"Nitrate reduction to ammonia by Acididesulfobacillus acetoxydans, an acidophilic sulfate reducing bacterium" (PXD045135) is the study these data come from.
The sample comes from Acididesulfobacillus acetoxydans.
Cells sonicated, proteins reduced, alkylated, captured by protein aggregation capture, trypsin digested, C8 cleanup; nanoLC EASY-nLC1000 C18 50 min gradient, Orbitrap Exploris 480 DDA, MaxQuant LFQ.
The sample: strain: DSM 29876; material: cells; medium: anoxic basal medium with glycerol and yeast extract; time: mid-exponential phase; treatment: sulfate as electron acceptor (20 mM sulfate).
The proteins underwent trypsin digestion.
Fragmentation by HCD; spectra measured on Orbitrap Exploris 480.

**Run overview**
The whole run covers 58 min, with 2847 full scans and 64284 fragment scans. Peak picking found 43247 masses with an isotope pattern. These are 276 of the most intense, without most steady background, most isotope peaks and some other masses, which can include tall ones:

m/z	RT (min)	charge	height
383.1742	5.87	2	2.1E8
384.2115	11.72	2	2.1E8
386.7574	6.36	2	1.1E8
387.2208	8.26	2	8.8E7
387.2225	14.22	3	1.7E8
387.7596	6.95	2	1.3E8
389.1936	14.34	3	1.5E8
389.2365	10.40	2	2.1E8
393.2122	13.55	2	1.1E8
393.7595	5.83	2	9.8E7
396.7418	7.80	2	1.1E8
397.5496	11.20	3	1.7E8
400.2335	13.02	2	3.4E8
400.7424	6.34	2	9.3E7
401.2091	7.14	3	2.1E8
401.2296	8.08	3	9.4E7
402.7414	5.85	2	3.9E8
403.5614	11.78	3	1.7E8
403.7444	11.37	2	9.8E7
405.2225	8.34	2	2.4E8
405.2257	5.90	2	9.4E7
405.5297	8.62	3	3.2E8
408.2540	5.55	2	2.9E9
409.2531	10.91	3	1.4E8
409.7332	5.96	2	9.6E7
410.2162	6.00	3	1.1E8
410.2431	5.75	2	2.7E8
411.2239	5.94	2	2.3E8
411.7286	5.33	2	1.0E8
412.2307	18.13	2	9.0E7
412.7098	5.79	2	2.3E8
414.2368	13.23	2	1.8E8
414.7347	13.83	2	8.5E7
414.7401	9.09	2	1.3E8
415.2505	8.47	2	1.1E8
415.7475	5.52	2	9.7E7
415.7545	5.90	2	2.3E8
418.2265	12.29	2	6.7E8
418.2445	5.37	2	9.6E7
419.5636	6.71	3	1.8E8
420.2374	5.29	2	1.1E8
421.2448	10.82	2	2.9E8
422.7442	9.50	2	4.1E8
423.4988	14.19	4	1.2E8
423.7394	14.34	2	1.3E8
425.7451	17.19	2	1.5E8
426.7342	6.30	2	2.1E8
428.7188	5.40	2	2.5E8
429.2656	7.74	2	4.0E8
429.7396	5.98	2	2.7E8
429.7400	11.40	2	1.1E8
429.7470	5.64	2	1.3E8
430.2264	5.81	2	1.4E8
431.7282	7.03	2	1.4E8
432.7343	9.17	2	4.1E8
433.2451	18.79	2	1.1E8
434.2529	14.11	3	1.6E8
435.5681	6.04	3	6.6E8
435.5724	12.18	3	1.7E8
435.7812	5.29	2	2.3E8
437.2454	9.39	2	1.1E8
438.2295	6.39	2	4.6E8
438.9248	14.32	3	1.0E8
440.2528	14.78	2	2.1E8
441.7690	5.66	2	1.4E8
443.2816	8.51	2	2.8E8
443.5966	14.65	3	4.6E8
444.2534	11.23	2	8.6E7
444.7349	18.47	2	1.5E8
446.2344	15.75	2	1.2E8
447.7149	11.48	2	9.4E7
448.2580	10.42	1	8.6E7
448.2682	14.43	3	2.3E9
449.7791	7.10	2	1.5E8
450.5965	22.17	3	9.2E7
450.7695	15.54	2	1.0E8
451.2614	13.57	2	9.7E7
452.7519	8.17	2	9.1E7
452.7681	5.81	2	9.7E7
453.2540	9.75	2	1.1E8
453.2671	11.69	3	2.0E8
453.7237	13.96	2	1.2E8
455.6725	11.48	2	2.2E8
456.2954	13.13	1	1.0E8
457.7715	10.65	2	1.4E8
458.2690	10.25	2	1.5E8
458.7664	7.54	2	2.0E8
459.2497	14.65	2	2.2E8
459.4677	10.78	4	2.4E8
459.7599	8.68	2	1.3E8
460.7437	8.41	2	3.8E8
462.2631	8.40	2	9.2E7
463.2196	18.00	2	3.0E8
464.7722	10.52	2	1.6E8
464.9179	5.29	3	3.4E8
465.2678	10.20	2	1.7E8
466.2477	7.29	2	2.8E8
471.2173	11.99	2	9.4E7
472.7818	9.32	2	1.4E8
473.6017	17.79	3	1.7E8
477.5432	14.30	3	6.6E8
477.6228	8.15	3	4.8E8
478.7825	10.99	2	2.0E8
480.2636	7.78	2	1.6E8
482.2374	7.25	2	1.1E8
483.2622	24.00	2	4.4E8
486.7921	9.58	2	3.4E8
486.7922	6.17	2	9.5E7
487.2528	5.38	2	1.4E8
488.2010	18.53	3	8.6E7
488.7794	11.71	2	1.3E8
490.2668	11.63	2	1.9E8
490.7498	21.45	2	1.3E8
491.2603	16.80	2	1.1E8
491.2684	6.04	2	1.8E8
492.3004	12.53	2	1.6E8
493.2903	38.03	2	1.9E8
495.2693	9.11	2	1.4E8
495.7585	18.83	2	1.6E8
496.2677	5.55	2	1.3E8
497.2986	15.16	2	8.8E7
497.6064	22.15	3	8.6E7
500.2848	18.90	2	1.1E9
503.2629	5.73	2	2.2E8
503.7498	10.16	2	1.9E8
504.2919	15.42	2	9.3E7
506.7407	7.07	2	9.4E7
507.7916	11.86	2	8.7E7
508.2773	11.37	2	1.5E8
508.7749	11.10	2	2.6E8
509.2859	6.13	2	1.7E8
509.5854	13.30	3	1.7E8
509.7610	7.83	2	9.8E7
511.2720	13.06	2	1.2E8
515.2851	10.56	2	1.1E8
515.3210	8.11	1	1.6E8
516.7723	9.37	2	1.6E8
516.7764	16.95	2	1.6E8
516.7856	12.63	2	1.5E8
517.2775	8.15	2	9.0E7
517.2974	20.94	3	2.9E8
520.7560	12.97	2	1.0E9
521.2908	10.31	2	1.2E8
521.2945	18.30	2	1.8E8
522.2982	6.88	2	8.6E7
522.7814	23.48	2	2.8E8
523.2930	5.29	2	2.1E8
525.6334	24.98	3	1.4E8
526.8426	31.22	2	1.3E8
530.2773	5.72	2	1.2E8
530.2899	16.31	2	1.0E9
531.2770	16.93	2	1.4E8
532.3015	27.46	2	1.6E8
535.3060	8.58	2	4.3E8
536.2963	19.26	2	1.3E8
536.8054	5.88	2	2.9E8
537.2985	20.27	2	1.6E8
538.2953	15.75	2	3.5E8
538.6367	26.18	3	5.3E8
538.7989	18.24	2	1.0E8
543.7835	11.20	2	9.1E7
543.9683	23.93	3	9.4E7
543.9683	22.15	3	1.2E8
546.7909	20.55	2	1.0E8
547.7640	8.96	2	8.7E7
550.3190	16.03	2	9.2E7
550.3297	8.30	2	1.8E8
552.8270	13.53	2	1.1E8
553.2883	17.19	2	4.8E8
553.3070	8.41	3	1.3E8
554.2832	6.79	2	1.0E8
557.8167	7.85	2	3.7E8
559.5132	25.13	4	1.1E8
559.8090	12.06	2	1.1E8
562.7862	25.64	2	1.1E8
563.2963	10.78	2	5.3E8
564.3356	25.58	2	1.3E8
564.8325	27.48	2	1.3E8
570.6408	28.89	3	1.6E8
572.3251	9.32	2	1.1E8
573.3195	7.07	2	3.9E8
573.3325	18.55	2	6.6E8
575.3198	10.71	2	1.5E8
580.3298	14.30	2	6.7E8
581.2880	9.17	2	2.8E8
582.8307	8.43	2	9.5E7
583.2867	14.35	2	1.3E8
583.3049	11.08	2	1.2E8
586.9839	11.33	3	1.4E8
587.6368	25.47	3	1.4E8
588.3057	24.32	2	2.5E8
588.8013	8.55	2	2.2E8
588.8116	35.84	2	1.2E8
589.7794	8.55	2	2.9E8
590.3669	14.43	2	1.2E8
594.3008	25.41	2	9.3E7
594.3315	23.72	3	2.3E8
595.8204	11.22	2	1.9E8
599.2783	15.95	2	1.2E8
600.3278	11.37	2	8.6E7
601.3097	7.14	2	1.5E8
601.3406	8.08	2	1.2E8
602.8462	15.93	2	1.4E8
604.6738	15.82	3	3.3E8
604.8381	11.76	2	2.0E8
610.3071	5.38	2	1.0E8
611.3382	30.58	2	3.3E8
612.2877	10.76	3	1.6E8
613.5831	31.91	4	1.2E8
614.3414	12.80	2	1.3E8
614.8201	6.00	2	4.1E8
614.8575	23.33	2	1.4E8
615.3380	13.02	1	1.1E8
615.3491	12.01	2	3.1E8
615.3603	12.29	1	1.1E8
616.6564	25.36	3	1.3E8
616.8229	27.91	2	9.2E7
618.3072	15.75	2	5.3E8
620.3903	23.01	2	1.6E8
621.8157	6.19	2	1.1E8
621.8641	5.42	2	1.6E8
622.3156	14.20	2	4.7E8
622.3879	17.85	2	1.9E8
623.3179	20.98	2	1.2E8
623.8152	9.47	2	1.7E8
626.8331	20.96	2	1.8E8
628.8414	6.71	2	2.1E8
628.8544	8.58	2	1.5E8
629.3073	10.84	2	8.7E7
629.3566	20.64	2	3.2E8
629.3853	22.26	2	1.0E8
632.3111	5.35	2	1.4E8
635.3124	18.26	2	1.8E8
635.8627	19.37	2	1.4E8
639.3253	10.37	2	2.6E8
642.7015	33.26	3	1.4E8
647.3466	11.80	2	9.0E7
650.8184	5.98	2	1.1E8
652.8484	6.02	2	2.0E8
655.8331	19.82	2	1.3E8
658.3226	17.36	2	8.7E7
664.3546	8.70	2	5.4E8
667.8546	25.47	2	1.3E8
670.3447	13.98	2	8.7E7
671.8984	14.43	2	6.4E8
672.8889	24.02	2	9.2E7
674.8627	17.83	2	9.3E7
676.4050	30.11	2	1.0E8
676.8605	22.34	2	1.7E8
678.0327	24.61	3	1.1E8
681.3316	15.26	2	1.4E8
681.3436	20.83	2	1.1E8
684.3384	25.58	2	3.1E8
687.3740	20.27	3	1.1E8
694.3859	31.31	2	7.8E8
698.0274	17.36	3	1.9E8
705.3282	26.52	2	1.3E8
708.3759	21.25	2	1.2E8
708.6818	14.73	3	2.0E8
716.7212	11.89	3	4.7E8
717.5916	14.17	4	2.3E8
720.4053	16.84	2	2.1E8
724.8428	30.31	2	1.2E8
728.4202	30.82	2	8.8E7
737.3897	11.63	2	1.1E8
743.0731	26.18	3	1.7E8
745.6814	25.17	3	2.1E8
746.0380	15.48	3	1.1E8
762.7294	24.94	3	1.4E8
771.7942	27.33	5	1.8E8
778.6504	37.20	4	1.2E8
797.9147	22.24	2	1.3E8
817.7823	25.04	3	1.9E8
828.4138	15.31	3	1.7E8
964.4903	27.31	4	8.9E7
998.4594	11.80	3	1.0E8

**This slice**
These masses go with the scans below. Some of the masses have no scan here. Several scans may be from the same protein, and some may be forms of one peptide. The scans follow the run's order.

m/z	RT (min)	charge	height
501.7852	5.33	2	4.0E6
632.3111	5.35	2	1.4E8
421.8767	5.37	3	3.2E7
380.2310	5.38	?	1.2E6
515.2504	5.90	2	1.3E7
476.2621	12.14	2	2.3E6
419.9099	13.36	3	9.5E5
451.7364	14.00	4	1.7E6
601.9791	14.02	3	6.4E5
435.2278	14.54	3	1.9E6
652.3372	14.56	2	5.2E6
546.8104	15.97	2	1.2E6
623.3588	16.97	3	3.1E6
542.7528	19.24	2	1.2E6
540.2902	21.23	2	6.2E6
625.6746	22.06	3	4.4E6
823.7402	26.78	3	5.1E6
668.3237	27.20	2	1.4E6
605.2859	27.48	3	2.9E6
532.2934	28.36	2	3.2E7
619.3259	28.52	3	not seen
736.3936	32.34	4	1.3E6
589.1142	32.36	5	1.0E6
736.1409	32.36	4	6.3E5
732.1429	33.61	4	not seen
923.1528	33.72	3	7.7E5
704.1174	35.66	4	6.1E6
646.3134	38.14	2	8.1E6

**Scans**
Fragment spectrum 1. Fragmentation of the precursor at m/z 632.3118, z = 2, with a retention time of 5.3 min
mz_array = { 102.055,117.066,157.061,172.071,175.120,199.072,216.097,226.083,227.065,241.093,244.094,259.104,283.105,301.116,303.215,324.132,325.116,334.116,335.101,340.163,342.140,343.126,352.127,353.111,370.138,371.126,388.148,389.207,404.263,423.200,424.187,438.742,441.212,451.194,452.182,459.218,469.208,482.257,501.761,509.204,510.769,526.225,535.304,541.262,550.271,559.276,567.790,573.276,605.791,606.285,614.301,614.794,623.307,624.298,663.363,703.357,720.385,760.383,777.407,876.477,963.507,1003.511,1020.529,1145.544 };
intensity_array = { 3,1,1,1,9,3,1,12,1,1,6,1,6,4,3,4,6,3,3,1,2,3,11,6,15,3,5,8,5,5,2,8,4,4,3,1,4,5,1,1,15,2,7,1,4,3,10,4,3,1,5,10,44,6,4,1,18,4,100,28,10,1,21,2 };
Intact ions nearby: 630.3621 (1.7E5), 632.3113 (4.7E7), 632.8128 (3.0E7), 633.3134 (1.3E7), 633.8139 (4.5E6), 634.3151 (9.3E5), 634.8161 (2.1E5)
Suggested sequence: ENGSVGGQMTKR (99%)
Peaks accounted for:
m/z 777.407: y_7
m/z 623.307: p-H2O^2
m/z 876.477: y_8
m/z 1020.529: y_10
m/z 720.385: y_6
m/z 510.769: y_10^2
m/z 370.138: b_4-H2O
m/z 226.083: b_2-H2O
m/z 963.507: y_9
m/z 567.790: y_11^2
m/z 175.120: y_1
m/z 389.207: y_7^2
m/z 438.742: y_8^2
m/z 535.304: y_4
m/z 244.094: b_2
m/z 283.105: b_3-H2O
m/z 388.148: b_4
m/z 404.263: y_3
m/z 482.257: y_9^2
m/z 469.208: b_5-H2O
m/z 760.383: y_7-NH3
m/z 301.116: b_3
m/z 663.363: y_5
m/z 303.215: y_2
m/z 102.055: a_1
m/z 559.276: y_11-NH3^2
m/z 526.225: b_6-H2O
m/z 259.104: internal NGS
m/z 172.071: internal NG
m/z 703.357: y_6-NH3
m/z 216.097: a_2
m/z 1003.511: y_10-NH3
m/z 501.761: y_10-H2O^2
m/z 227.065: b_2-NH3
m/z 241.093: internal NGS-H2O

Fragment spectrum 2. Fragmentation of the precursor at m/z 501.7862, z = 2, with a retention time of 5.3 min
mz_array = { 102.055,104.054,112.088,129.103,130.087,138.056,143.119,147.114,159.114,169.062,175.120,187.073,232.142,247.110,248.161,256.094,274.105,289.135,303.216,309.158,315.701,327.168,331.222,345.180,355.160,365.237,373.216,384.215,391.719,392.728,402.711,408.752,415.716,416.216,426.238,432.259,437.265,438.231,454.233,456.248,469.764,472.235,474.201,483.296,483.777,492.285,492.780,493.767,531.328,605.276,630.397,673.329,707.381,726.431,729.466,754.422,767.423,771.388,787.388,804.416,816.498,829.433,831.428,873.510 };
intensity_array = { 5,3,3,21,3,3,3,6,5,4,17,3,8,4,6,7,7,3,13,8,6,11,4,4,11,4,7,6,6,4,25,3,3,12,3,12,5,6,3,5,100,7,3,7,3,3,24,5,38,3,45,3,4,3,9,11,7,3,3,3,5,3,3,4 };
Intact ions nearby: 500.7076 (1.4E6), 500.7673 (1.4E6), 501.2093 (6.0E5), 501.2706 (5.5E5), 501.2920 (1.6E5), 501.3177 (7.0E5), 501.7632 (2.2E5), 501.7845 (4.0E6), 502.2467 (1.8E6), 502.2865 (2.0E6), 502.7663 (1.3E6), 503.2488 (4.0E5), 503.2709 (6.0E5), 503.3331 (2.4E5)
Suggested sequence: no peptide assigned

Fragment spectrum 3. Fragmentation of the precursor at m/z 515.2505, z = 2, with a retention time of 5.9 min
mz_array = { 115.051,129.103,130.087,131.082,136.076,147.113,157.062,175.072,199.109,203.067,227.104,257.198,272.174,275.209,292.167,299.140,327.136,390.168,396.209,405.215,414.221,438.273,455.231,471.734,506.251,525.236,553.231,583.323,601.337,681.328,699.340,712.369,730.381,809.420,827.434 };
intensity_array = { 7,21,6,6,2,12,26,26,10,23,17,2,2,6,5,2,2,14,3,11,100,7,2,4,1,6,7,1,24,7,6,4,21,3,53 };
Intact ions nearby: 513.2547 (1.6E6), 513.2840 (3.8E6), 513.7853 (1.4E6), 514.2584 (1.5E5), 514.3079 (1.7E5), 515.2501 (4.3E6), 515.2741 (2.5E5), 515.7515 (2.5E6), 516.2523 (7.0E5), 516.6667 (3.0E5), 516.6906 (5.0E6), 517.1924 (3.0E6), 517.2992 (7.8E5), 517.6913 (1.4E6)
Suggested sequence: SDPEYYKK (99%)
Peaks accounted for:
m/z 414.221: y_6^2
m/z 827.434: y_6
m/z 175.072: a_2
m/z 601.337: y_4
m/z 203.067: b_2
m/z 129.103: y_1-H2O
m/z 730.381: y_5
m/z 227.104: internal PE
m/z 390.168: internal PEY
m/z 147.113: y_1
m/z 405.215: y_6-H2O^2
m/z 199.109: internal PE-CO
m/z 553.231: internal PEYY
m/z 681.328: internal PEYYK
m/z 438.273: y_3
m/z 275.209: y_2
m/z 130.087: y_1-NH3
m/z 292.167: internal YK
m/z 712.369: y_5-H2O
m/z 471.734: y_7^2
m/z 809.420: y_6-H2O
m/z 455.231: internal YYK
m/z 136.076: Y immonium
m/z 327.136: internal YY
m/z 299.140: internal YY-CO
m/z 257.198: y_2-H2O
m/z 583.323: y_4-H2O

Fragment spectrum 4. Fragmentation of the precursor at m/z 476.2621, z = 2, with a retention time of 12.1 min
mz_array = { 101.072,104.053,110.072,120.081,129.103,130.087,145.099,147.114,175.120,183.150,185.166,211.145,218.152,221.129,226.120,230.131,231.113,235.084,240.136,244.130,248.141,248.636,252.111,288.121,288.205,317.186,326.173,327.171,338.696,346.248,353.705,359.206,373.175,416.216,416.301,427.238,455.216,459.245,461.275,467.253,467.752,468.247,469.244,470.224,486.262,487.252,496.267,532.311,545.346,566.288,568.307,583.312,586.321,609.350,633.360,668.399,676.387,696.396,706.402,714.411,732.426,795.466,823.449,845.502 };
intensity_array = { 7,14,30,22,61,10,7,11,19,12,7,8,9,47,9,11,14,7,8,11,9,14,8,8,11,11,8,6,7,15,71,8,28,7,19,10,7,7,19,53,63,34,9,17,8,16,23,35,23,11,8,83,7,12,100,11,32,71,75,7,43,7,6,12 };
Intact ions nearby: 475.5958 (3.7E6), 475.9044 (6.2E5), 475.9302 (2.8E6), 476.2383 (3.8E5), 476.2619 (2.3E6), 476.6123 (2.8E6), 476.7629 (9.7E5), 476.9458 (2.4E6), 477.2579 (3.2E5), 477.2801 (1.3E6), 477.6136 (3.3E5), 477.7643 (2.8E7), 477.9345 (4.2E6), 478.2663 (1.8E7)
Suggested sequence: QFMEKIR (99%)
Peaks accounted for:
m/z 467.752: p-NH3^2
m/z 467.253: p-H2O^2
m/z 676.387: y_5
m/z 545.346: y_4
m/z 120.081: F immonium
m/z 416.301: y_3
m/z 175.120: y_1
m/z 104.053: M immonium
m/z 288.205: y_2
m/z 248.141: a_2
m/z 101.072: a_1
m/z 338.696: y_5^2
m/z 823.449: y_6
Likely also present: KEDPLLVTADKAK, charge 3, m/z 476.61; its peaks: y_1 147.114, y_2 218.152, y_3 346.248, b_3 373.175, y_4 461.275, b_4 470.224, y_5 532.311, b_5 583.312, y_6 633.360, b_6 696.396, y_7 732.426, b_7 795.466

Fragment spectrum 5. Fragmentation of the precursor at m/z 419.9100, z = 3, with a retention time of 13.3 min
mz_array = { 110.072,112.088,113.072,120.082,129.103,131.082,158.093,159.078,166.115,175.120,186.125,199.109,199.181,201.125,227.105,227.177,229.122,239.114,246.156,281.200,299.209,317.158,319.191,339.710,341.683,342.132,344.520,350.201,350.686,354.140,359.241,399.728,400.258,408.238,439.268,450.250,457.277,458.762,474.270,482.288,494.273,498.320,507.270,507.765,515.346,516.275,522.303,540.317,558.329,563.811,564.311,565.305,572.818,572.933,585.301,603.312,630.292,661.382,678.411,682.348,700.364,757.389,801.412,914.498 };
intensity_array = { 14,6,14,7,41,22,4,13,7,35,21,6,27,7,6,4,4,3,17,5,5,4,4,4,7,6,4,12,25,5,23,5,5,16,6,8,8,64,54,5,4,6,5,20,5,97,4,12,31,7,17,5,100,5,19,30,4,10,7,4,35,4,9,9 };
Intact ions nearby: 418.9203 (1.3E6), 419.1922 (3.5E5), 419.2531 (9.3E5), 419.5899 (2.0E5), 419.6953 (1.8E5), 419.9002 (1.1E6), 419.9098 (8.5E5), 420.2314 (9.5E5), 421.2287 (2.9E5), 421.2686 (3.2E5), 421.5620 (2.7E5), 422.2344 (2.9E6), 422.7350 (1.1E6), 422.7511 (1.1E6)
Suggested sequence: ILDTHYAIRR (99%)
Peaks accounted for:
m/z 572.818: y_9^2
m/z 516.275: y_8^2
m/z 458.762: y_7^2
m/z 175.120: y_1
m/z 199.181: a_2
m/z 507.765: y_8-NH3^2
m/z 564.311: y_9-NH3^2
m/z 408.238: y_6^2
m/z 110.072: H immonium
m/z 661.382: y_5-NH3
m/z 450.250: y_7-NH3^2
m/z 201.125: internal LD-CO
m/z 563.811: y_9-H2O^2
m/z 166.115: y_2^2
m/z 678.411: y_5
m/z 498.320: y_4-NH3
m/z 112.088: R-NH3 immonium
m/z 515.346: y_4
m/z 507.270: y_8-H2O^2
m/z 399.728: y_6-NH3^2
m/z 354.140: internal DTH
m/z 344.520: y_8^3
m/z 339.710: y_5^2
m/z 227.177: b_2
m/z 229.122: internal LD
m/z 158.093: y_1-NH3
m/z 239.114: internal TH
Likely also present: GTGKLTPEDIAR, charge 3, m/z 419.90; its peaks: b_2 159.078, y_2 246.156, y_3 359.241, b_5 457.277, y_4 474.270, b_6 558.329, y_5 603.312, y_6 700.364, y_7 801.412, y_8 914.498

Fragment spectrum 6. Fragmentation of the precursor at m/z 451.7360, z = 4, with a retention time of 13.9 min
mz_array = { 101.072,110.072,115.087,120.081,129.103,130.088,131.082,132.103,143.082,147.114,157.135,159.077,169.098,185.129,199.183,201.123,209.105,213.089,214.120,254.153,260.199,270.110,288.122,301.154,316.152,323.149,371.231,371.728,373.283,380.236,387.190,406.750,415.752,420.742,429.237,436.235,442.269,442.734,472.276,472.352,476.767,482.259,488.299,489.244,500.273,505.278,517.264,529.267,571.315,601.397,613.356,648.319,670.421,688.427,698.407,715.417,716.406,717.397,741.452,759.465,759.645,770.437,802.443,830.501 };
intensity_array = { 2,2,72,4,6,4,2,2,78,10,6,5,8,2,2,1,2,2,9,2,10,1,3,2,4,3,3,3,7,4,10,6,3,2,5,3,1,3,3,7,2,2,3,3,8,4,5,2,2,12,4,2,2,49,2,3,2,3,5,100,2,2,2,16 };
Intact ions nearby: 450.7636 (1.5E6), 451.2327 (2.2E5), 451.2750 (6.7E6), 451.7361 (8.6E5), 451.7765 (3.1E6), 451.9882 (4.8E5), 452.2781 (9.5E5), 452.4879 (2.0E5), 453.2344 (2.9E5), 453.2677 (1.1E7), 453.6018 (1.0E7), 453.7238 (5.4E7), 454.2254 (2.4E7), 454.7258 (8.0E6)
Suggested sequence: AHNIPDFGPDSKHQIK (90%)
Peaks accounted for:
m/z 260.199: y_2
m/z 147.114: y_1
m/z 129.103: y_1-H2O
m/z 130.088: y_1-NH3
m/z 120.081: F immonium
m/z 505.278: y_9^2
m/z 436.235: b_4
m/z 323.149: b_3
m/z 371.231: y_3-NH3
m/z 476.767: y_8^2
m/z 101.072: Q immonium
m/z 110.072: H immonium
m/z 209.105: b_2
m/z 648.319: b_6
Likely also present: AAASEVILK, charge 2, m/z 451.27; its peaks: b_2 143.082, b_3 214.120, b_4 301.154, y_3 373.283, y_4 472.352, b_6 529.267, y_5 601.397, y_6 688.427, y_7 759.465, y_8 830.501

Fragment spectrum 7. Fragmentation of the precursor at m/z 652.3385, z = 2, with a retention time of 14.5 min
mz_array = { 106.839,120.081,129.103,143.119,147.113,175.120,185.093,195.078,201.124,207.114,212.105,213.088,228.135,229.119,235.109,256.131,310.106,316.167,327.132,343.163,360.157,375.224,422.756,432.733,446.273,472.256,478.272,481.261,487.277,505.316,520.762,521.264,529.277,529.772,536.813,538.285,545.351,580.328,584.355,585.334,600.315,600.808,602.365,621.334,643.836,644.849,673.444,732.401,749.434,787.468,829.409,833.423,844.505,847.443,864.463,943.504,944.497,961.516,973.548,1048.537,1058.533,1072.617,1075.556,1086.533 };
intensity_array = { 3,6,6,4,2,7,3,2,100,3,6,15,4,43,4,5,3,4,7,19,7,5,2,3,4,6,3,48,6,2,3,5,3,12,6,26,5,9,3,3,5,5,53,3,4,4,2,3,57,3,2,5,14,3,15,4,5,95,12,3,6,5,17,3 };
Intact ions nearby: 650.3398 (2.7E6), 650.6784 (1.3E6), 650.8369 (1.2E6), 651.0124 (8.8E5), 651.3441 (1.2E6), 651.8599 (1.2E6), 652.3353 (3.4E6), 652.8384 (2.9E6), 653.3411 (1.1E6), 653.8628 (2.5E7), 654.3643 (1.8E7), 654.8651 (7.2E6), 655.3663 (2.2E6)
Suggested sequence: DINPDFPTRTK (99%)
Peaks accounted for:
m/z 201.124: a_2
m/z 961.516: y_8
m/z 749.434: y_6
m/z 602.365: y_5
m/z 481.261: y_8^2
m/z 229.119: b_2
m/z 538.285: y_9^2
m/z 343.163: b_3
m/z 1075.556: y_9
m/z 213.088: internal PD
m/z 864.463: y_7
m/z 529.772: y_9-NH3^2
m/z 360.157: internal PDF
m/z 327.132: internal NPD
m/z 472.256: y_8-H2O^2
m/z 212.105: internal NP
m/z 120.081: F immonium
m/z 129.103: y_1-H2O
m/z 1058.533: y_9-NH3
m/z 944.497: y_8-NH3
m/z 375.224: y_6^2
m/z 943.504: y_8-H2O
m/z 228.135: internal IN
m/z 585.334: y_5-NH3
m/z 732.401: y_6-NH3
m/z 185.093: internal PD-CO
m/z 529.277: y_9-H2O^2
m/z 847.443: y_7-NH3
m/z 432.733: y_7^2
m/z 584.355: y_5-H2O
m/z 505.316: y_4
m/z 147.113: y_1

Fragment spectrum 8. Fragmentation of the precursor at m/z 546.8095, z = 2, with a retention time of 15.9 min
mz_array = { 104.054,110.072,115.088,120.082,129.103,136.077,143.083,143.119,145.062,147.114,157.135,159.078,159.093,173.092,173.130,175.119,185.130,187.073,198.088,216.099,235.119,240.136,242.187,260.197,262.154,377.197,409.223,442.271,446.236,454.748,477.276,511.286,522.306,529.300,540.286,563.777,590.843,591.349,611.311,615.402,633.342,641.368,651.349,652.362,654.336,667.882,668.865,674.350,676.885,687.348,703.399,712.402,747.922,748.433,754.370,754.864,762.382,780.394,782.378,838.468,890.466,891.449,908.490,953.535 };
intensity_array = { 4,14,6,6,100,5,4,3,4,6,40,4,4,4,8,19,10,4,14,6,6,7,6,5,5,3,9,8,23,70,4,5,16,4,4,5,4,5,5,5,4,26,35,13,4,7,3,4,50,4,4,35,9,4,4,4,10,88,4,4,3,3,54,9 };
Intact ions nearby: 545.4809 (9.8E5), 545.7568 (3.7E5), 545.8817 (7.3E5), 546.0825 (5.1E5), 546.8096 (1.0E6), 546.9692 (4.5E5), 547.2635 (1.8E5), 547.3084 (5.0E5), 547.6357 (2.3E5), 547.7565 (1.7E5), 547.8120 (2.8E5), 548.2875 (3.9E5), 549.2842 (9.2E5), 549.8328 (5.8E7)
Suggested sequence: AIKEEIFSR (99%)
Peaks accounted for:
m/z 780.394: y_6
m/z 454.748: y_7^2
m/z 908.490: y_7
m/z 157.135: a_2
m/z 651.349: y_5
m/z 446.236: y_7-NH3^2
m/z 175.119: y_1
m/z 522.306: y_4
m/z 762.382: y_6-H2O
m/z 185.130: b_2
m/z 409.223: y_3
m/z 442.271: b_4
m/z 120.082: F immonium
m/z 242.187: internal IK
m/z 262.154: y_2
m/z 511.286: y_8^2
m/z 633.342: y_5-H2O
m/z 891.449: y_7-NH3
m/z 890.466: y_7-H2O

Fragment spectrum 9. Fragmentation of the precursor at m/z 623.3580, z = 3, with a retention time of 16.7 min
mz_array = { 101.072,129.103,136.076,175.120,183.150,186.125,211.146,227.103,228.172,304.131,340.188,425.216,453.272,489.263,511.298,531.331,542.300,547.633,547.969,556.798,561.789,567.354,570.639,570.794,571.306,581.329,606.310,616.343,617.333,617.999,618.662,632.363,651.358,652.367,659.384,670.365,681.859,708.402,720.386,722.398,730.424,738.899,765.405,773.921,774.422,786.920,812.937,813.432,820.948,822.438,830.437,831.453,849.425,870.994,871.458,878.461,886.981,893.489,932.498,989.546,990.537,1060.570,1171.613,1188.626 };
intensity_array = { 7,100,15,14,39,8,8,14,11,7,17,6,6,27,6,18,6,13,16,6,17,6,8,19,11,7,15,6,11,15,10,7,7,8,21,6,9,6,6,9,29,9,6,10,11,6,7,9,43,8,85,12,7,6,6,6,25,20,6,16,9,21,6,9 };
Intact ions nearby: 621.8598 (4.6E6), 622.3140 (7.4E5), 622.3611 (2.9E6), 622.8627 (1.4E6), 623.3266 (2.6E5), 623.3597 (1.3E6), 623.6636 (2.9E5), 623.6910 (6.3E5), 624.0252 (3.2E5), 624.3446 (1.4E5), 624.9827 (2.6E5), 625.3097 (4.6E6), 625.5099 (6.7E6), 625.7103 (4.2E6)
Suggested sequence: KVPEILQAGTAQEVKEK (99%)
Peaks accounted for:
m/z 129.103: y_1-H2O
m/z 820.948: y_15^2
m/z 1060.570: y_10
m/z 547.969: y_15^3+i
m/z 547.633: y_15^3
m/z 831.453: y_7
m/z 228.172: b_2
m/z 1188.626: y_11
m/z 211.146: b_2-NH3
m/z 101.072: Q immonium
m/z 632.363: y_5
m/z 651.358: y_12^2
m/z 932.498: y_8
m/z 1171.613: y_11-NH3
m/z 567.354: b_5

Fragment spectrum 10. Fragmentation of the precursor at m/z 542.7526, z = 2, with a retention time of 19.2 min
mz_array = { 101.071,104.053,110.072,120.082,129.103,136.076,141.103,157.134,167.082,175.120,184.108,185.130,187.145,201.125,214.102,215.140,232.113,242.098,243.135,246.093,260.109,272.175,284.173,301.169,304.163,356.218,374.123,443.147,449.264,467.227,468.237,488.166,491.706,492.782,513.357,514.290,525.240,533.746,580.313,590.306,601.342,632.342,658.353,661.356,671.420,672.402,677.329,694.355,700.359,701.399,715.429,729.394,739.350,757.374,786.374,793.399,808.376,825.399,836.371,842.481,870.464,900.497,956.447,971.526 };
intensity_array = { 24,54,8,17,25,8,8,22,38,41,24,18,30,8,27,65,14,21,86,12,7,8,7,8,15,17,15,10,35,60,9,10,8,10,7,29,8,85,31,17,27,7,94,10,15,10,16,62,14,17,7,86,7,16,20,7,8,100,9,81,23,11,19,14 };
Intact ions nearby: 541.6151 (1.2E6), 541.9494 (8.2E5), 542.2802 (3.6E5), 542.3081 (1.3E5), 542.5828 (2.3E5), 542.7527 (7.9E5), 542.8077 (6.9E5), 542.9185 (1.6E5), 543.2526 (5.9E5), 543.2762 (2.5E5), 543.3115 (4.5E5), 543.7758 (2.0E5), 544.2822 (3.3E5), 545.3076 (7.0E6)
Suggested sequence: QMMNIYER (99%)
Peaks accounted for:
m/z 825.399: y_6
m/z 533.746: p-H2O^2
m/z 694.355: y_5
m/z 467.227: y_3
m/z 104.053: M immonium
m/z 175.120: y_1
m/z 580.313: y_4
m/z 101.071: a_1
m/z 242.098: b_2-H2O
m/z 956.447: y_7
m/z 677.329: y_5-NH3
m/z 304.163: y_2
m/z 374.123: b_3-NH3
m/z 232.113: a_2
m/z 488.166: b_4-NH3
m/z 136.076: Y immonium
m/z 808.376: y_6-NH3
m/z 260.109: b_2

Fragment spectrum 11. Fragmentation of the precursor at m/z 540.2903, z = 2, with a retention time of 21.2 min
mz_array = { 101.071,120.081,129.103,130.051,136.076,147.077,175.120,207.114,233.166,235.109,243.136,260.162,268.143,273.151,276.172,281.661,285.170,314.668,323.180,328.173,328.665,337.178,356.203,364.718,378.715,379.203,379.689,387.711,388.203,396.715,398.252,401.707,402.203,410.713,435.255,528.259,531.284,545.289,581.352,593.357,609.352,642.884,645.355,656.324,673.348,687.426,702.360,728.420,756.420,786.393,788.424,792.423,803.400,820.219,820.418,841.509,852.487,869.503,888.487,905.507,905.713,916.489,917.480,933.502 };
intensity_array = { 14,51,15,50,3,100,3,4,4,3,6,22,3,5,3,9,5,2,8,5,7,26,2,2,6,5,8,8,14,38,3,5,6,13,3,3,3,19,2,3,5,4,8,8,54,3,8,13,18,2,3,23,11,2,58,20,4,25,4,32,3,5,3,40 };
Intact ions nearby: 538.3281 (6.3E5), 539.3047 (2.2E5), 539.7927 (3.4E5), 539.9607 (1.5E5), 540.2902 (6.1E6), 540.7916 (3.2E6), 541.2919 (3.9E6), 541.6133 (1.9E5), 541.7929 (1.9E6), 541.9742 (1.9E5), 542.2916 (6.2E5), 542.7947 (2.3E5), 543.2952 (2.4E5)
Suggested sequence: QRLM[+15.9949]QFLQ (99%)
Peaks accounted for:
m/z 147.077: y_1
m/z 820.418: b_6
m/z 673.348: b_5
m/z 120.081: F immonium
m/z 130.051: y_1-NH3
m/z 933.502: b_7
m/z 905.507: a_7
m/z 337.178: b_5^2
m/z 869.503: b_7-CH4SO
m/z 792.423: a_6
m/z 260.162: y_2
m/z 545.289: b_4
m/z 756.420: b_6-CH4SO
m/z 101.071: a_1
m/z 410.713: b_6^2
m/z 645.355: a_5
m/z 656.324: b_5-NH3
m/z 328.665: b_5-NH3^2
m/z 402.203: b_6-NH3^2
m/z 243.136: y_2-NH3
m/z 609.352: b_5-CH4SO
m/z 401.707: b_6-H2O^2
m/z 328.173: b_5-H2O^2
m/z 285.170: b_2
m/z 273.151: b_4^2
m/z 531.284: p-H2O^2
m/z 528.259: b_4-NH3
m/z 268.143: b_2-NH3
m/z 398.252: b_3

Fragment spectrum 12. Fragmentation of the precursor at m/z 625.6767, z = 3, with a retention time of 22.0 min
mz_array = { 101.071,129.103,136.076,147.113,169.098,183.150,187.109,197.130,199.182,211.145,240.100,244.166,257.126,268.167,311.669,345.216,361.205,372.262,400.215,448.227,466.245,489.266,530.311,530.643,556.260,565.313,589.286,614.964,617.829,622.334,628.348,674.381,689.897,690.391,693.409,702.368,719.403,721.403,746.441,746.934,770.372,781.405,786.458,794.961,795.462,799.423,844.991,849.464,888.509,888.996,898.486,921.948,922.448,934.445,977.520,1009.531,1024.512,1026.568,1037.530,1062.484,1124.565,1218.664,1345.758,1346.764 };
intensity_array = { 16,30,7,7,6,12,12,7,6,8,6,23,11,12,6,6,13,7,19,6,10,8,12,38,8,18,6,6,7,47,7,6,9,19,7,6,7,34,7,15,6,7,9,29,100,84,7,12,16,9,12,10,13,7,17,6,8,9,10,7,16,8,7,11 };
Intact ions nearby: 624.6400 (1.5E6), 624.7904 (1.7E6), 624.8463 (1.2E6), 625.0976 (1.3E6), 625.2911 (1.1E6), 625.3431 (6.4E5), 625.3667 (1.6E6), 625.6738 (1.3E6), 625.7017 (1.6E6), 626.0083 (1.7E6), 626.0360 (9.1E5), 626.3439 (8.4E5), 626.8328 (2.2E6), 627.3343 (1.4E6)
Suggested sequence: HGASLVGVQQVPLEDTPK (99%)
Peaks accounted for:
m/z 799.423: y_7
m/z 622.334: b_7
m/z 721.403: b_8
m/z 129.103: y_1-H2O
m/z 244.166: y_2
m/z 400.215: y_7^2
m/z 565.313: b_6
m/z 977.520: b_10
m/z 101.071: Q immonium
m/z 361.205: b_8^2
m/z 849.464: b_9
m/z 898.486: y_8
m/z 466.245: b_5
m/z 556.260: internal PLEDT
m/z 489.266: b_10^2
m/z 147.113: y_1
m/z 693.409: a_8
m/z 781.405: y_7-H2O
m/z 311.669: b_7^2
m/z 345.216: y_3
m/z 448.227: b_5-H2O
m/z 702.368: y_6
m/z 1009.531: y_9-NH3
m/z 589.286: y_5

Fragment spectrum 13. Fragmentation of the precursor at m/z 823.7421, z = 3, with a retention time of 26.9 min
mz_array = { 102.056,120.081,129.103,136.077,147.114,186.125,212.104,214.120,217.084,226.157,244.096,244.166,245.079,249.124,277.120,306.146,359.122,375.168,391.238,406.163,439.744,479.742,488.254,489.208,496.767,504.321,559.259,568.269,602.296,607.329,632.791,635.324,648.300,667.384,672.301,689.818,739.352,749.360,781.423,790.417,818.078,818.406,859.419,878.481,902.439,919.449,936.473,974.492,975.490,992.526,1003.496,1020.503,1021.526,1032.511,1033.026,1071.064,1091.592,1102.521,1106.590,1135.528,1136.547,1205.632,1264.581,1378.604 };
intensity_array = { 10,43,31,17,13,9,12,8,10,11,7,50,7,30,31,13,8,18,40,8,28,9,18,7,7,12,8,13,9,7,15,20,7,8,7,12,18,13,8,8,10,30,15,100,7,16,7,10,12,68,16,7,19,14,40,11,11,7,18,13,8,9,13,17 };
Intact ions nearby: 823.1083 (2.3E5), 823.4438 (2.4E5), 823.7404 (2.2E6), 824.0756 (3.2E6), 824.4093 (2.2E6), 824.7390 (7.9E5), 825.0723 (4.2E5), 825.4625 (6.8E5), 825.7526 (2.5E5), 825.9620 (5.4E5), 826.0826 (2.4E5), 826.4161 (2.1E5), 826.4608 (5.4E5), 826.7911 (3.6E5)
Suggested sequence: M[+15.9949]KDM[+15.9949]ARAWIEVNLDAVAANYR (45%); M[+15.9949]KDM[+15.9949]ARAWIENVLDAVAANYR (10%)
These differ by one swap of neighbours.
Peaks accounted for under the best match:
m/z 992.526: y_9
m/z 818.406: p-NH3^3+i
m/z 488.254: y_9-NH3^2
m/z 739.352: b_12^2
m/z 136.077: Y immonium
m/z 632.791: b_10^2
m/z 1264.581: b_10
m/z 1135.528: b_9
m/z 568.269: b_9^2
m/z 975.490: y_9-NH3
m/z 818.078: p-NH3^3
m/z 974.492: y_9-H2O
m/z 102.056: E immonium
m/z 1205.632: y_11
m/z 559.259: b_9-H2O^2
m/z 496.767: y_9^2

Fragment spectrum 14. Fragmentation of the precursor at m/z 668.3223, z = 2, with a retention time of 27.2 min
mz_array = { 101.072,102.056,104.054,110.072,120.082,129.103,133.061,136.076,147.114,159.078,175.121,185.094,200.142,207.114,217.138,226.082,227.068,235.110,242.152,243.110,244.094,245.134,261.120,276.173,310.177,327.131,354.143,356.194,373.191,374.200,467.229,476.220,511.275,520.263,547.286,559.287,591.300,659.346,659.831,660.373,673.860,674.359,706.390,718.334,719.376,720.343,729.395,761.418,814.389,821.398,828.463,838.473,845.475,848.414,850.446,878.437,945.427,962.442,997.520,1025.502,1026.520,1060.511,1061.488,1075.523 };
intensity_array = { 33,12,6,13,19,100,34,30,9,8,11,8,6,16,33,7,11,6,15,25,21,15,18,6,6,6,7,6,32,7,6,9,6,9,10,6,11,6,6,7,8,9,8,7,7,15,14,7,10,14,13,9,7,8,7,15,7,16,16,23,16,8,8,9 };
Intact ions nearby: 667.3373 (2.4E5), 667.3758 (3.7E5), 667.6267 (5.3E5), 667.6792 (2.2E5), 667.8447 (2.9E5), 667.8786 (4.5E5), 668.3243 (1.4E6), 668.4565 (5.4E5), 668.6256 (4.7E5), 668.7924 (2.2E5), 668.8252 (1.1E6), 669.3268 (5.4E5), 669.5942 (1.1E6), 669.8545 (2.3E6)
Suggested sequence: MIQFAEQNLQN (99%)
Peaks accounted for:
m/z 133.061: y_1
m/z 217.138: a_2
m/z 101.072: Q immonium
m/z 373.191: b_3
m/z 243.110: y_2-H2O
m/z 244.094: y_2-NH3
m/z 120.082: F immonium
m/z 261.120: y_2
m/z 962.442: b_8
m/z 245.134: b_2
m/z 720.343: b_6
m/z 102.056: E immonium
m/z 591.300: b_5
m/z 1075.523: b_9
m/z 520.263: b_4
m/z 374.200: y_3
m/z 945.427: b_8-NH3
m/z 104.054: M immonium
m/z 356.194: y_3-H2O

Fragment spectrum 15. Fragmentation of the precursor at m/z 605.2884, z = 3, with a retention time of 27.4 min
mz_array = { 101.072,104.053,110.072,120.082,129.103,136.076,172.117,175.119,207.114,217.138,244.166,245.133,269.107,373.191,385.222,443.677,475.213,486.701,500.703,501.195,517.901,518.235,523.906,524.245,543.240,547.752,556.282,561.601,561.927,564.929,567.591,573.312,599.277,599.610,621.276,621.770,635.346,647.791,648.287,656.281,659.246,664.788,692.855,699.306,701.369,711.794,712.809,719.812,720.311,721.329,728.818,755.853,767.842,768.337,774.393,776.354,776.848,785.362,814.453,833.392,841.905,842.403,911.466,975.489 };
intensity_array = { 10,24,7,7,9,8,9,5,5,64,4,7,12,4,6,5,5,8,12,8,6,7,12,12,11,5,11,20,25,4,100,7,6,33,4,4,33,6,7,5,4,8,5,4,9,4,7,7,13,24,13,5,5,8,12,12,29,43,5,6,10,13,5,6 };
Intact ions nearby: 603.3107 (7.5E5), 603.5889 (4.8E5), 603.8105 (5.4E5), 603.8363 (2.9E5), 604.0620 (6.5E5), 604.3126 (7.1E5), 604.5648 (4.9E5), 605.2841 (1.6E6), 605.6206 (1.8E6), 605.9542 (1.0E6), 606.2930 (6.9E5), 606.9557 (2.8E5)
Suggested sequence: MIQFAEQNLQNGNRL plus a potassium ion in place of a proton (+37.956 Da), site not determined (90%)
Peaks accounted for:
m/z 217.138: a_2
m/z 785.362: y_13^2
m/z 599.610: p-NH3^3
m/z 776.848: y_13-NH3^2
m/z 721.329: y_12^2
m/z 104.053: M immonium
m/z 561.601: y_14^3
m/z 842.403: y_14^2+i
m/z 776.354: y_13-H2O^2
m/z 556.282: y_5-NH3
m/z 101.072: Q immonium
m/z 841.905: y_14^2
m/z 701.369: y_6
m/z 245.133: b_2
m/z 573.312: y_5
m/z 120.082: F immonium
m/z 599.277: p-H2O^3
m/z 833.392: y_14-NH3^2
m/z 385.222: y_3-NH3
m/z 814.453: y_7
m/z 911.466: y_8-NH3
m/z 373.191: b_3

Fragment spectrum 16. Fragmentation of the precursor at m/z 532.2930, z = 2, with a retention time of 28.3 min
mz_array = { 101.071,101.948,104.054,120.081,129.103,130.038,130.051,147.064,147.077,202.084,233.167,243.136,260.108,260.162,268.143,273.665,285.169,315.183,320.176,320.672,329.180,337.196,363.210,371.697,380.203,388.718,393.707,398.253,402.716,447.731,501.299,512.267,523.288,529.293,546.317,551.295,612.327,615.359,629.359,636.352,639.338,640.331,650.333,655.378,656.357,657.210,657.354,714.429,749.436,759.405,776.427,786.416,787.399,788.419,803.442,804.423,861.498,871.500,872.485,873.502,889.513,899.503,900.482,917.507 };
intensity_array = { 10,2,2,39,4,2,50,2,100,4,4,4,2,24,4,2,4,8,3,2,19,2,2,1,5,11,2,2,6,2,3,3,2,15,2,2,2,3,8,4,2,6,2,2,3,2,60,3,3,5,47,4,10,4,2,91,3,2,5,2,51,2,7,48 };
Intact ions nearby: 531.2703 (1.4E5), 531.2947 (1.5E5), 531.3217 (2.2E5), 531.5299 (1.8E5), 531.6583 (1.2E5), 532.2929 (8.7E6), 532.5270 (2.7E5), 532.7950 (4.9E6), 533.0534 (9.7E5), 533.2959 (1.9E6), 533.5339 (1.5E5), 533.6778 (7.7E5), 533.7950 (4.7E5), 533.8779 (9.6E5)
Relative to scan 11, this peptide measures about 15.99 Da lighter. The peaks in common include scan 11's b_2, b_3, y_1 and y_2. Moved by the same mass, divided by the ion's charge: scan 11's b_4 to 529.293, b_5 to 657.354, b_5^2 to 329.180, b_6 to 804.423, b_6^2 to 402.716.
Suggested sequence: QRLMQFLQ (99%)
Peaks accounted for:
m/z 147.077: y_1
m/z 804.423: b_6
m/z 657.354: b_5
m/z 889.513: a_7
m/z 130.051: y_1-NH3
m/z 917.507: b_7
m/z 776.427: a_6
m/z 120.081: F immonium
m/z 260.162: y_2
m/z 329.180: b_5^2
m/z 529.293: b_4
m/z 101.071: a_1
m/z 787.399: b_6-NH3
m/z 629.359: a_5
m/z 900.482: b_7-NH3
m/z 402.716: b_6^2
m/z 640.331: b_5-NH3
m/z 285.169: b_2
m/z 268.143: b_2-NH3
m/z 243.136: y_2-NH3
m/z 786.416: b_6-H2O
m/z 320.176: b_5-H2O^2
m/z 512.267: b_4-NH3
m/z 501.299: a_4
m/z 398.253: b_3
m/z 639.338: b_5-H2O
m/z 393.707: b_6-H2O^2
m/z 899.503: b_7-H2O
m/z 260.108: internal MQ
m/z 104.054: M immonium
m/z 523.288: p-H2O^2
Likely also present: LGDKIQLVGDDLFVTNPKR, charge 4, m/z 532.80; its peaks: y_5 615.359, b_6 655.378, y_6 714.429, y_7 861.498

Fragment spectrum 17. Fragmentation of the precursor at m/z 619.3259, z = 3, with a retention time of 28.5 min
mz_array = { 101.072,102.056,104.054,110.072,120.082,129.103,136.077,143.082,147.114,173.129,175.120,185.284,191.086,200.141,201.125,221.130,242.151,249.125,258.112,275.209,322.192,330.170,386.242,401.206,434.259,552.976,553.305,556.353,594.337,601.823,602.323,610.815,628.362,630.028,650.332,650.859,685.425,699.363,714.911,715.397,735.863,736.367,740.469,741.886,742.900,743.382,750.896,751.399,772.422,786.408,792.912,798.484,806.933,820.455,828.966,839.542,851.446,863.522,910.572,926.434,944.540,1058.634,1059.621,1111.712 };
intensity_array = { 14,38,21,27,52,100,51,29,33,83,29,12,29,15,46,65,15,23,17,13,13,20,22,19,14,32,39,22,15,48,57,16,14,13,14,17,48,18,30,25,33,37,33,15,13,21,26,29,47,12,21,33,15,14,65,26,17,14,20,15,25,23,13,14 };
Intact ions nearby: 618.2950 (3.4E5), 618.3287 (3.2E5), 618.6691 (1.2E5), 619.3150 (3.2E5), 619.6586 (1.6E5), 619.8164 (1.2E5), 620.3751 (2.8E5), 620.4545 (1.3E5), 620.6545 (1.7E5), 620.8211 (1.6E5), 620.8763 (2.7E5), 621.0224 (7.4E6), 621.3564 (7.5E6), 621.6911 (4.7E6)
Suggested sequence: TFYGVDDPYLPEAIKK (90%)
Peaks accounted for:
m/z 129.103: y_1-H2O
m/z 221.130: a_2
m/z 120.082: F immonium
m/z 136.077: Y immonium
m/z 685.425: y_6
m/z 102.056: E immonium
m/z 147.114: y_1
m/z 944.540: y_8-NH3
m/z 1058.634: y_9
m/z 249.125: b_2
m/z 275.209: y_2

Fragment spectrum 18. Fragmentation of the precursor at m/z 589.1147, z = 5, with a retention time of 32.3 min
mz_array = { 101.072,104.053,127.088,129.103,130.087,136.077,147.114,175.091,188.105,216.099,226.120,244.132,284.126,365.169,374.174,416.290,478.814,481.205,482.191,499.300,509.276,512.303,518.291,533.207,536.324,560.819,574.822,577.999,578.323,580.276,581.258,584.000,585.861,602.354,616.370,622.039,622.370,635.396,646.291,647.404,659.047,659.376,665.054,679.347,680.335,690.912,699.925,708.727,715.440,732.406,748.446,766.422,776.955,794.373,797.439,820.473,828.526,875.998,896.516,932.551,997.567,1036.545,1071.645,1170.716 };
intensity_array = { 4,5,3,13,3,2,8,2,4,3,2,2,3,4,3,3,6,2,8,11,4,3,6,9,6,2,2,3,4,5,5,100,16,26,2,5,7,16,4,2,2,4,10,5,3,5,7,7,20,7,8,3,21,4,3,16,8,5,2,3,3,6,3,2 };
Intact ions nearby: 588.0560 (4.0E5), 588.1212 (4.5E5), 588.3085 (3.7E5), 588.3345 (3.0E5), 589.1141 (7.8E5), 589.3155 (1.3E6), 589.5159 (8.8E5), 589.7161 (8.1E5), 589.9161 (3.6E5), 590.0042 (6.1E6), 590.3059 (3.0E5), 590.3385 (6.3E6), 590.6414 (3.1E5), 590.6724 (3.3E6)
Suggested sequence: M[+15.9949]QEQITAMELQNLREAIAAHTLSAKK (90%)
Peaks accounted for:
m/z 129.103: y_1-H2O
m/z 665.054: y_18^3
m/z 533.207: b_4
m/z 147.114: y_1
m/z 622.370: y_17^3+i
m/z 732.406: y_20^3
m/z 708.727: y_19^3
m/z 622.039: y_17^3
m/z 875.998: y_16^2
m/z 104.053: M immonium
m/z 101.072: Q immonium
m/z 646.291: b_5
m/z 130.087: y_1-NH3
m/z 932.551: y_17^2
m/z 647.404: y_6
Likely also present: QSGPEVVDKLLGEGLVK, charge 3, m/z 590.00; its peaks: b_2 216.099, y_4 416.290, y_6 602.354, y_7 715.440, y_8 828.526, y_10 1071.645, y_11 1170.716

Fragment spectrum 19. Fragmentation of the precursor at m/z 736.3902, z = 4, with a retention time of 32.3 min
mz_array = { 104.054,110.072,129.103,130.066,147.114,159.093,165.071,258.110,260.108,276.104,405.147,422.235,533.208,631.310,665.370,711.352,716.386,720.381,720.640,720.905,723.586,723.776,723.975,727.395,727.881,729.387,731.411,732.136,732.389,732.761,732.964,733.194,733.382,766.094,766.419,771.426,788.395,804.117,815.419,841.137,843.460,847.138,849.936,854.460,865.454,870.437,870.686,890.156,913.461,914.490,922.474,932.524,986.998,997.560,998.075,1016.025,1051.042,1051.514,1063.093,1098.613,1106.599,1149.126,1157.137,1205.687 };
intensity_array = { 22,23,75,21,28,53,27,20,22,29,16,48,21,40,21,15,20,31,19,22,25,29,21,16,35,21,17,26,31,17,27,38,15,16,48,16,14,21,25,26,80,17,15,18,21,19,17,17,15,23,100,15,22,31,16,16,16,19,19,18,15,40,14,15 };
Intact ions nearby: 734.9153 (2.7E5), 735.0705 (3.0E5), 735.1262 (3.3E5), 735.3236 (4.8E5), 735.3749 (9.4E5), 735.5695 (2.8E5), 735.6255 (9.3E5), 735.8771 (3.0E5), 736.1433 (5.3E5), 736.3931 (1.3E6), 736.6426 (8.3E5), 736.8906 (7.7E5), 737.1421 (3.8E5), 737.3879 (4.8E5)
Suggested sequence: M[+15.9949]QEQITAMELQN[+0.9840]LREAIAAHTLSAKK (35%); M[+15.9949]QEQITAMELQ[+0.9840]NLREAIAAHTLSAKK (35%)
Too few site-determining ions to place the modification firmly.
Peaks accounted for under the best match:
m/z 129.103: y_1-H2O
m/z 766.419: y_21^3
m/z 1149.126: y_21^2
m/z 997.560: y_18^2
m/z 732.389: p-NH3^4+i
m/z 276.104: b_2
m/z 147.114: y_1
m/z 732.136: p-NH3^4
m/z 110.072: H immonium
m/z 104.054: M immonium
m/z 804.117: y_22^3
m/z 665.370: y_18^3
m/z 533.208: b_4
m/z 1063.093: y_19^2
m/z 1098.613: y_20^2
m/z 405.147: b_3

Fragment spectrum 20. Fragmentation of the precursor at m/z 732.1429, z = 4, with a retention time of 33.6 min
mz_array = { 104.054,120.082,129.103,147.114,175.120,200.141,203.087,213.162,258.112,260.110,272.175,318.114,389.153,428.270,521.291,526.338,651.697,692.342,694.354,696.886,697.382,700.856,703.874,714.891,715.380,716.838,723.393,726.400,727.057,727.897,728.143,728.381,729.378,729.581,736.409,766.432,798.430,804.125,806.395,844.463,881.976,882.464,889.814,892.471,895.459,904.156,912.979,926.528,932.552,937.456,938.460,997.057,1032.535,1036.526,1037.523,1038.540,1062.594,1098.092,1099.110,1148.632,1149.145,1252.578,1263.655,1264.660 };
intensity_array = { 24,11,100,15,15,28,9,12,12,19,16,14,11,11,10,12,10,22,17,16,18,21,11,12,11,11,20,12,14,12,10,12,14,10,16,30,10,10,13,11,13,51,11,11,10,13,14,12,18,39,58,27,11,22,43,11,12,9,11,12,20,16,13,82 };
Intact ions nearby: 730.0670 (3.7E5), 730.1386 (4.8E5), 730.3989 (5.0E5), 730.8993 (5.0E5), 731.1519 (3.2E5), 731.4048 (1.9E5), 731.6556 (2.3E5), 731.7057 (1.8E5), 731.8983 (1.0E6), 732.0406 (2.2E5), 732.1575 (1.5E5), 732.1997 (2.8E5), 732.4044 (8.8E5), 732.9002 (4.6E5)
Suggested sequence: MQEQITAMELQNLREAIAAHTLSAKK (90%)
Peaks accounted for:
m/z 129.103: y_1-H2O
m/z 997.057: y_18^2
m/z 104.054: M immonium
m/z 260.110: b_2
m/z 932.552: y_17^2
m/z 147.114: y_1
m/z 727.897: p-NH3^4
m/z 1062.594: y_19^2
m/z 1148.632: y_21^2
m/z 389.153: b_3
m/z 728.143: p-NH3^4+i
m/z 1098.092: y_20^2
Likely also present: AKGGLVSDVFGAWR, charge 2, m/z 731.90; its peaks: y_1 175.120, b_2 200.141, b_6 526.338, y_8 937.456, y_9 1036.526, y_12 1263.655

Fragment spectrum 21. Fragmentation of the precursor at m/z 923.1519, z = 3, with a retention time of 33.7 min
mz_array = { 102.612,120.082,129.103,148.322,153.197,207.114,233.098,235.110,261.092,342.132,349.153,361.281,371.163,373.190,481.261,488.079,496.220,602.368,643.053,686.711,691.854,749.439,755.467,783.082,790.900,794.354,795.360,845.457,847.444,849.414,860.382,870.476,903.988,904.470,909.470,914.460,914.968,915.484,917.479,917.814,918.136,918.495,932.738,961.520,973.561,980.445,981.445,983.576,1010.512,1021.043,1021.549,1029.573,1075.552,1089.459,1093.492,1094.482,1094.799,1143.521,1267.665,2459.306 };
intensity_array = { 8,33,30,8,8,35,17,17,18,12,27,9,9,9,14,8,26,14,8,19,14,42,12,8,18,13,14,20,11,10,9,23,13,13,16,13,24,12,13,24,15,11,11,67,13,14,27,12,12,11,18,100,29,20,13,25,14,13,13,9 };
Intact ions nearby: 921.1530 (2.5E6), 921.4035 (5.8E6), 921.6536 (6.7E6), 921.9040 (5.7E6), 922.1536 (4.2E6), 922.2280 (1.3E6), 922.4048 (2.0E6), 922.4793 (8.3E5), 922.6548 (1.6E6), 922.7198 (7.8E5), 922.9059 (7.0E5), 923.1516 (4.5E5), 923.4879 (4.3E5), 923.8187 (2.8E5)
Relative to scan 7, the neutral mass is about 1463.77 Da heavier. Recurring here: scan 7's y_5, y_6, y_8, y_8^2 and y_9.
Suggested sequence: SFNFVDPRPYIKDINPDFPTRTK (90%)
Peaks accounted for:
m/z 1029.573: y_17^2
m/z 961.520: y_8
m/z 749.439: y_6
m/z 207.114: a_2
m/z 120.082: F immonium
m/z 129.103: y_1-H2O
m/z 1075.552: y_9
m/z 349.153: b_3
m/z 496.220: b_4
m/z 917.814: p-NH3^3+i
m/z 845.457: y_14-H2O^2
m/z 1021.549: y_17-NH3^2+i
m/z 235.110: b_2
m/z 602.368: y_5
m/z 481.261: y_8^2
m/z 917.479: p-NH3^3
m/z 755.467: internal PRPYIK
m/z 1021.043: y_17-NH3^2
m/z 847.444: y_7-NH3

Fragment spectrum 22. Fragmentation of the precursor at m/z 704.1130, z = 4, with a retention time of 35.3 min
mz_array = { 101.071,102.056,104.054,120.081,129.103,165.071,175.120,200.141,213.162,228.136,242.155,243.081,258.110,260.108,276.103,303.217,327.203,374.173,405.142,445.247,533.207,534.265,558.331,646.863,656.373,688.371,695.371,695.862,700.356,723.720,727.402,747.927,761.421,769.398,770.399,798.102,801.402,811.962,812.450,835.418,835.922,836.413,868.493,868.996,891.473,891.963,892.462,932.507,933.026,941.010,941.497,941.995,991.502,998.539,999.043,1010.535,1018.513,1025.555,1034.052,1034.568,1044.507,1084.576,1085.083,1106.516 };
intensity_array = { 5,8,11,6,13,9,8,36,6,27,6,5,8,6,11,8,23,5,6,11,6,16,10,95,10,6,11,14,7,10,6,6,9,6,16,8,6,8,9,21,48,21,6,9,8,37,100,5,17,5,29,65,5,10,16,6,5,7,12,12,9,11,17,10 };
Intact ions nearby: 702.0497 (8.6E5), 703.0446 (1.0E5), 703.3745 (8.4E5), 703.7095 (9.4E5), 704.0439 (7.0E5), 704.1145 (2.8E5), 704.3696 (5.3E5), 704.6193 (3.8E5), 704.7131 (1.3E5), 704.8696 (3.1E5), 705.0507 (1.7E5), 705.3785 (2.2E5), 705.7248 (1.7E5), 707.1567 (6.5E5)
Suggested sequence: M[+15.9949]QEQITAMELQNLREAIAAHTLSAK (90%)
Peaks accounted for:
m/z 200.141: y_2-H2O
m/z 933.026: y_17^2
m/z 1085.083: y_20^2+i
m/z 999.043: y_18^2+i
m/z 129.103: y_1-H2O
m/z 1034.052: y_19^2
m/z 276.103: b_2
m/z 1084.576: y_20^2
m/z 104.054: M immonium
m/z 998.539: y_18^2
m/z 656.373: y_6
m/z 868.996: y_16^2+i
m/z 102.056: E immonium
m/z 811.962: y_15^2
m/z 1025.555: y_19-NH3^2
m/z 868.493: y_16^2
m/z 747.927: y_14^2
m/z 533.207: b_4
m/z 405.142: b_3
m/z 727.402: y_7
m/z 101.071: Q immonium

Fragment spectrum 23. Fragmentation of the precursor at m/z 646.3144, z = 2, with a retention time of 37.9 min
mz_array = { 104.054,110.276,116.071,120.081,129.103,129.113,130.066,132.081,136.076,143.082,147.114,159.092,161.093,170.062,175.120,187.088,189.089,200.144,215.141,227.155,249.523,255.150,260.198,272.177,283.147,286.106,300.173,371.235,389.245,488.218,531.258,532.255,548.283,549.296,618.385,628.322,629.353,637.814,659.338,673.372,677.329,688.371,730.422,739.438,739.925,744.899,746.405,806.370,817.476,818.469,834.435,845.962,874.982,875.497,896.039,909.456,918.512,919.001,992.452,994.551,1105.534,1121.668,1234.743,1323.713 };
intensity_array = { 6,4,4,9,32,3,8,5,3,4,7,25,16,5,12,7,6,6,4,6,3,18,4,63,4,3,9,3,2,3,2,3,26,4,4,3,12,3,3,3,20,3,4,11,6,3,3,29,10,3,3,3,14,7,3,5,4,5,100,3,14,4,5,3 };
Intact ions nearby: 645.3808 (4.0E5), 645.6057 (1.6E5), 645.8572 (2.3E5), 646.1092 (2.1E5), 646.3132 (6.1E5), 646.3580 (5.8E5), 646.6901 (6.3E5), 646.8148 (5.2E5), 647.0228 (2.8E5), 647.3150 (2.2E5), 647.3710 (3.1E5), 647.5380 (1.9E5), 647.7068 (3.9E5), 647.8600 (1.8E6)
Suggested sequence: WIWEEPFER (99%)
Peaks accounted for:
m/z 992.452: y_7
m/z 272.177: a_2
m/z 806.370: y_6
m/z 548.283: y_4
m/z 159.092: W immonium
m/z 677.329: y_5
m/z 1105.534: y_8
m/z 175.120: y_1
m/z 300.173: b_2
m/z 120.081: F immonium
m/z 129.113: R immonium
m/z 488.218: y_7-NH3^2
m/z 531.258: y_4-NH3

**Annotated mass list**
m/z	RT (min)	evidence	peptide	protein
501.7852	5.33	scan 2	unlabelled	-
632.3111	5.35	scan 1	ENGSVGGQMTKR	Small, acid-soluble spore proteins, alpha/beta type (A0A8S0WPA8)
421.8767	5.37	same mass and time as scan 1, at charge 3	ENGSVGGQMTKR	Small, acid-soluble spore proteins, alpha/beta type (A0A8S0WPA8)
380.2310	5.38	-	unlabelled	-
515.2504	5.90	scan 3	SDPEYYKK	Antitoxin (A0A8S0WXH5)
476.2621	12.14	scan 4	QFMEKIR	2-dehydro-3-deoxy-phosphogluconate aldolase (A0A8S0Y402)
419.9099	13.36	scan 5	ILDTHYAIRR	Hdr-like menaquinol oxidoreductase iron-sulfur subunit 1 (A0A8S0XAK9)
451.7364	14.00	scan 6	AHNIPDFGPDSKHQIK	Hdr-like menaquinol oxidoreductase iron-sulfur subunit 1 (A0A8S0XAK9)
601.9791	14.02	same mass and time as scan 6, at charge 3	AHNIPDFGPDSKHQIK	Hdr-like menaquinol oxidoreductase iron-sulfur subunit 1 (A0A8S0XAK9)
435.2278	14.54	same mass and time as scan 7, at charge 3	DINPDFPTRTK	Hdr-like menaquinol oxidoreductase iron-sulfur subunit 1 (A0A8S0XAK9)
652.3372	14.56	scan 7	DINPDFPTRTK	Hdr-like menaquinol oxidoreductase iron-sulfur subunit 1 (A0A8S0XAK9)
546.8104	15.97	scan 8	AIKEEIFSR	2-dehydro-3-deoxy-phosphogluconate aldolase (A0A8S0Y402)
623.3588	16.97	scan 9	KVPEILQAGTAQEVKEK	Phosphoenolpyruvate-protein phosphotransferase (A0A8S0XV93)
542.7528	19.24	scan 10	QMMNIYER	UTP--glucose-1-phosphate uridylyltransferase (A0A8S0WVJ6)
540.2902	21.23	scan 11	QRLM[+15.9949]QFLQ	Ferritin-related protein (A0A8S0XC94)
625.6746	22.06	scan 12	HGASLVGVQQVPLEDTPK	UTP--glucose-1-phosphate uridylyltransferase (A0A8S0WVJ6)
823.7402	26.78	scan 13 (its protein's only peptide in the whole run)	M[+15.9949]KDM[+15.9949]ARAWIEVNLDAVAANYR (only a guess)	Alanine racemase (A0A8S0WL09), if the peptide is right (rests on one peptide)
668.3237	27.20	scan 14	MIQFAEQNLQN	Small, acid-soluble spore proteins, alpha/beta type (A0A8S0WPA8)
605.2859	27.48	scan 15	MIQFAEQNLQNGNRL and a potassium ion in place of a proton (+37.956 Da), position not fixed by the fragments	Small, acid-soluble spore proteins, alpha/beta type (A0A8S0WPA8)
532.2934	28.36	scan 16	QRLMQFLQ	Ferritin-related protein (A0A8S0XC94)
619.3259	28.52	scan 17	TFYGVDDPYLPEAIKK	Hdr-like menaquinol oxidoreductase iron-sulfur subunit 1 (A0A8S0XAK9)
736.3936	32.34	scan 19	M[+15.9949]QEQITAMELQN[+0.9840]LREAIAAHTLSAKK (only a guess)	Ferritin-related protein (A0A8S0XC94), if the peptide is right
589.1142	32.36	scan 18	M[+15.9949]QEQITAMELQNLREAIAAHTLSAKK	Ferritin-related protein (A0A8S0XC94)
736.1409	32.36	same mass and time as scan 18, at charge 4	M[+15.9949]QEQITAMELQNLREAIAAHTLSAKK	Ferritin-related protein (A0A8S0XC94)
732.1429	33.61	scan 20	MQEQITAMELQNLREAIAAHTLSAKK	Ferritin-related protein (A0A8S0XC94)
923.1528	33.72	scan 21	SFNFVDPRPYIKDINPDFPTRTK	Hdr-like menaquinol oxidoreductase iron-sulfur subunit 1 (A0A8S0XAK9)
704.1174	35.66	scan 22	M[+15.9949]QEQITAMELQNLREAIAAHTLSAK	Ferritin-related protein (A0A8S0XC94)
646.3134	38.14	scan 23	WIWEEPFER	Hdr-like menaquinol oxidoreductase iron-sulfur subunit 1 (A0A8S0XAK9)

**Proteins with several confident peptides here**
- Scans 1, 14 and 15: 3 peptides of Small, acid-soluble spore proteins, alpha/beta type (DEACI_2463, A0A8S0WPA8). These scans cover residues 42-68 of its 68 residues.
- Scans 4 and 8: 2 peptides of 2-dehydro-3-deoxy-phosphogluconate aldolase (DEACI_3294, A0A8S0Y402). These scans cover residues 18-26 and 221-227 of its 232 residues.
- Scans 5, 6, 7, 17, 21 and 23: 6 peptides of Hdr-like menaquinol oxidoreductase iron-sulfur subunit 1 (DEACI_0675, A0A8S0XAK9). These scans cover residues 82-122, 177-199 and 243-252 of its 273 residues.
- Scans 10 and 12: 2 peptides of UTP--glucose-1-phosphate uridylyltransferase (DEACI_0267, A0A8S0WVJ6). These scans cover residues 144-169 of its 295 residues.
- Scans 11, 16, 18, 20 and 22: 3 peptides of Ferritin-related protein (DEACI_2869, A0A8S0XC94). These scans cover residues 1-26 and 55-62 of its 62 residues. Scan 19 may belong here too.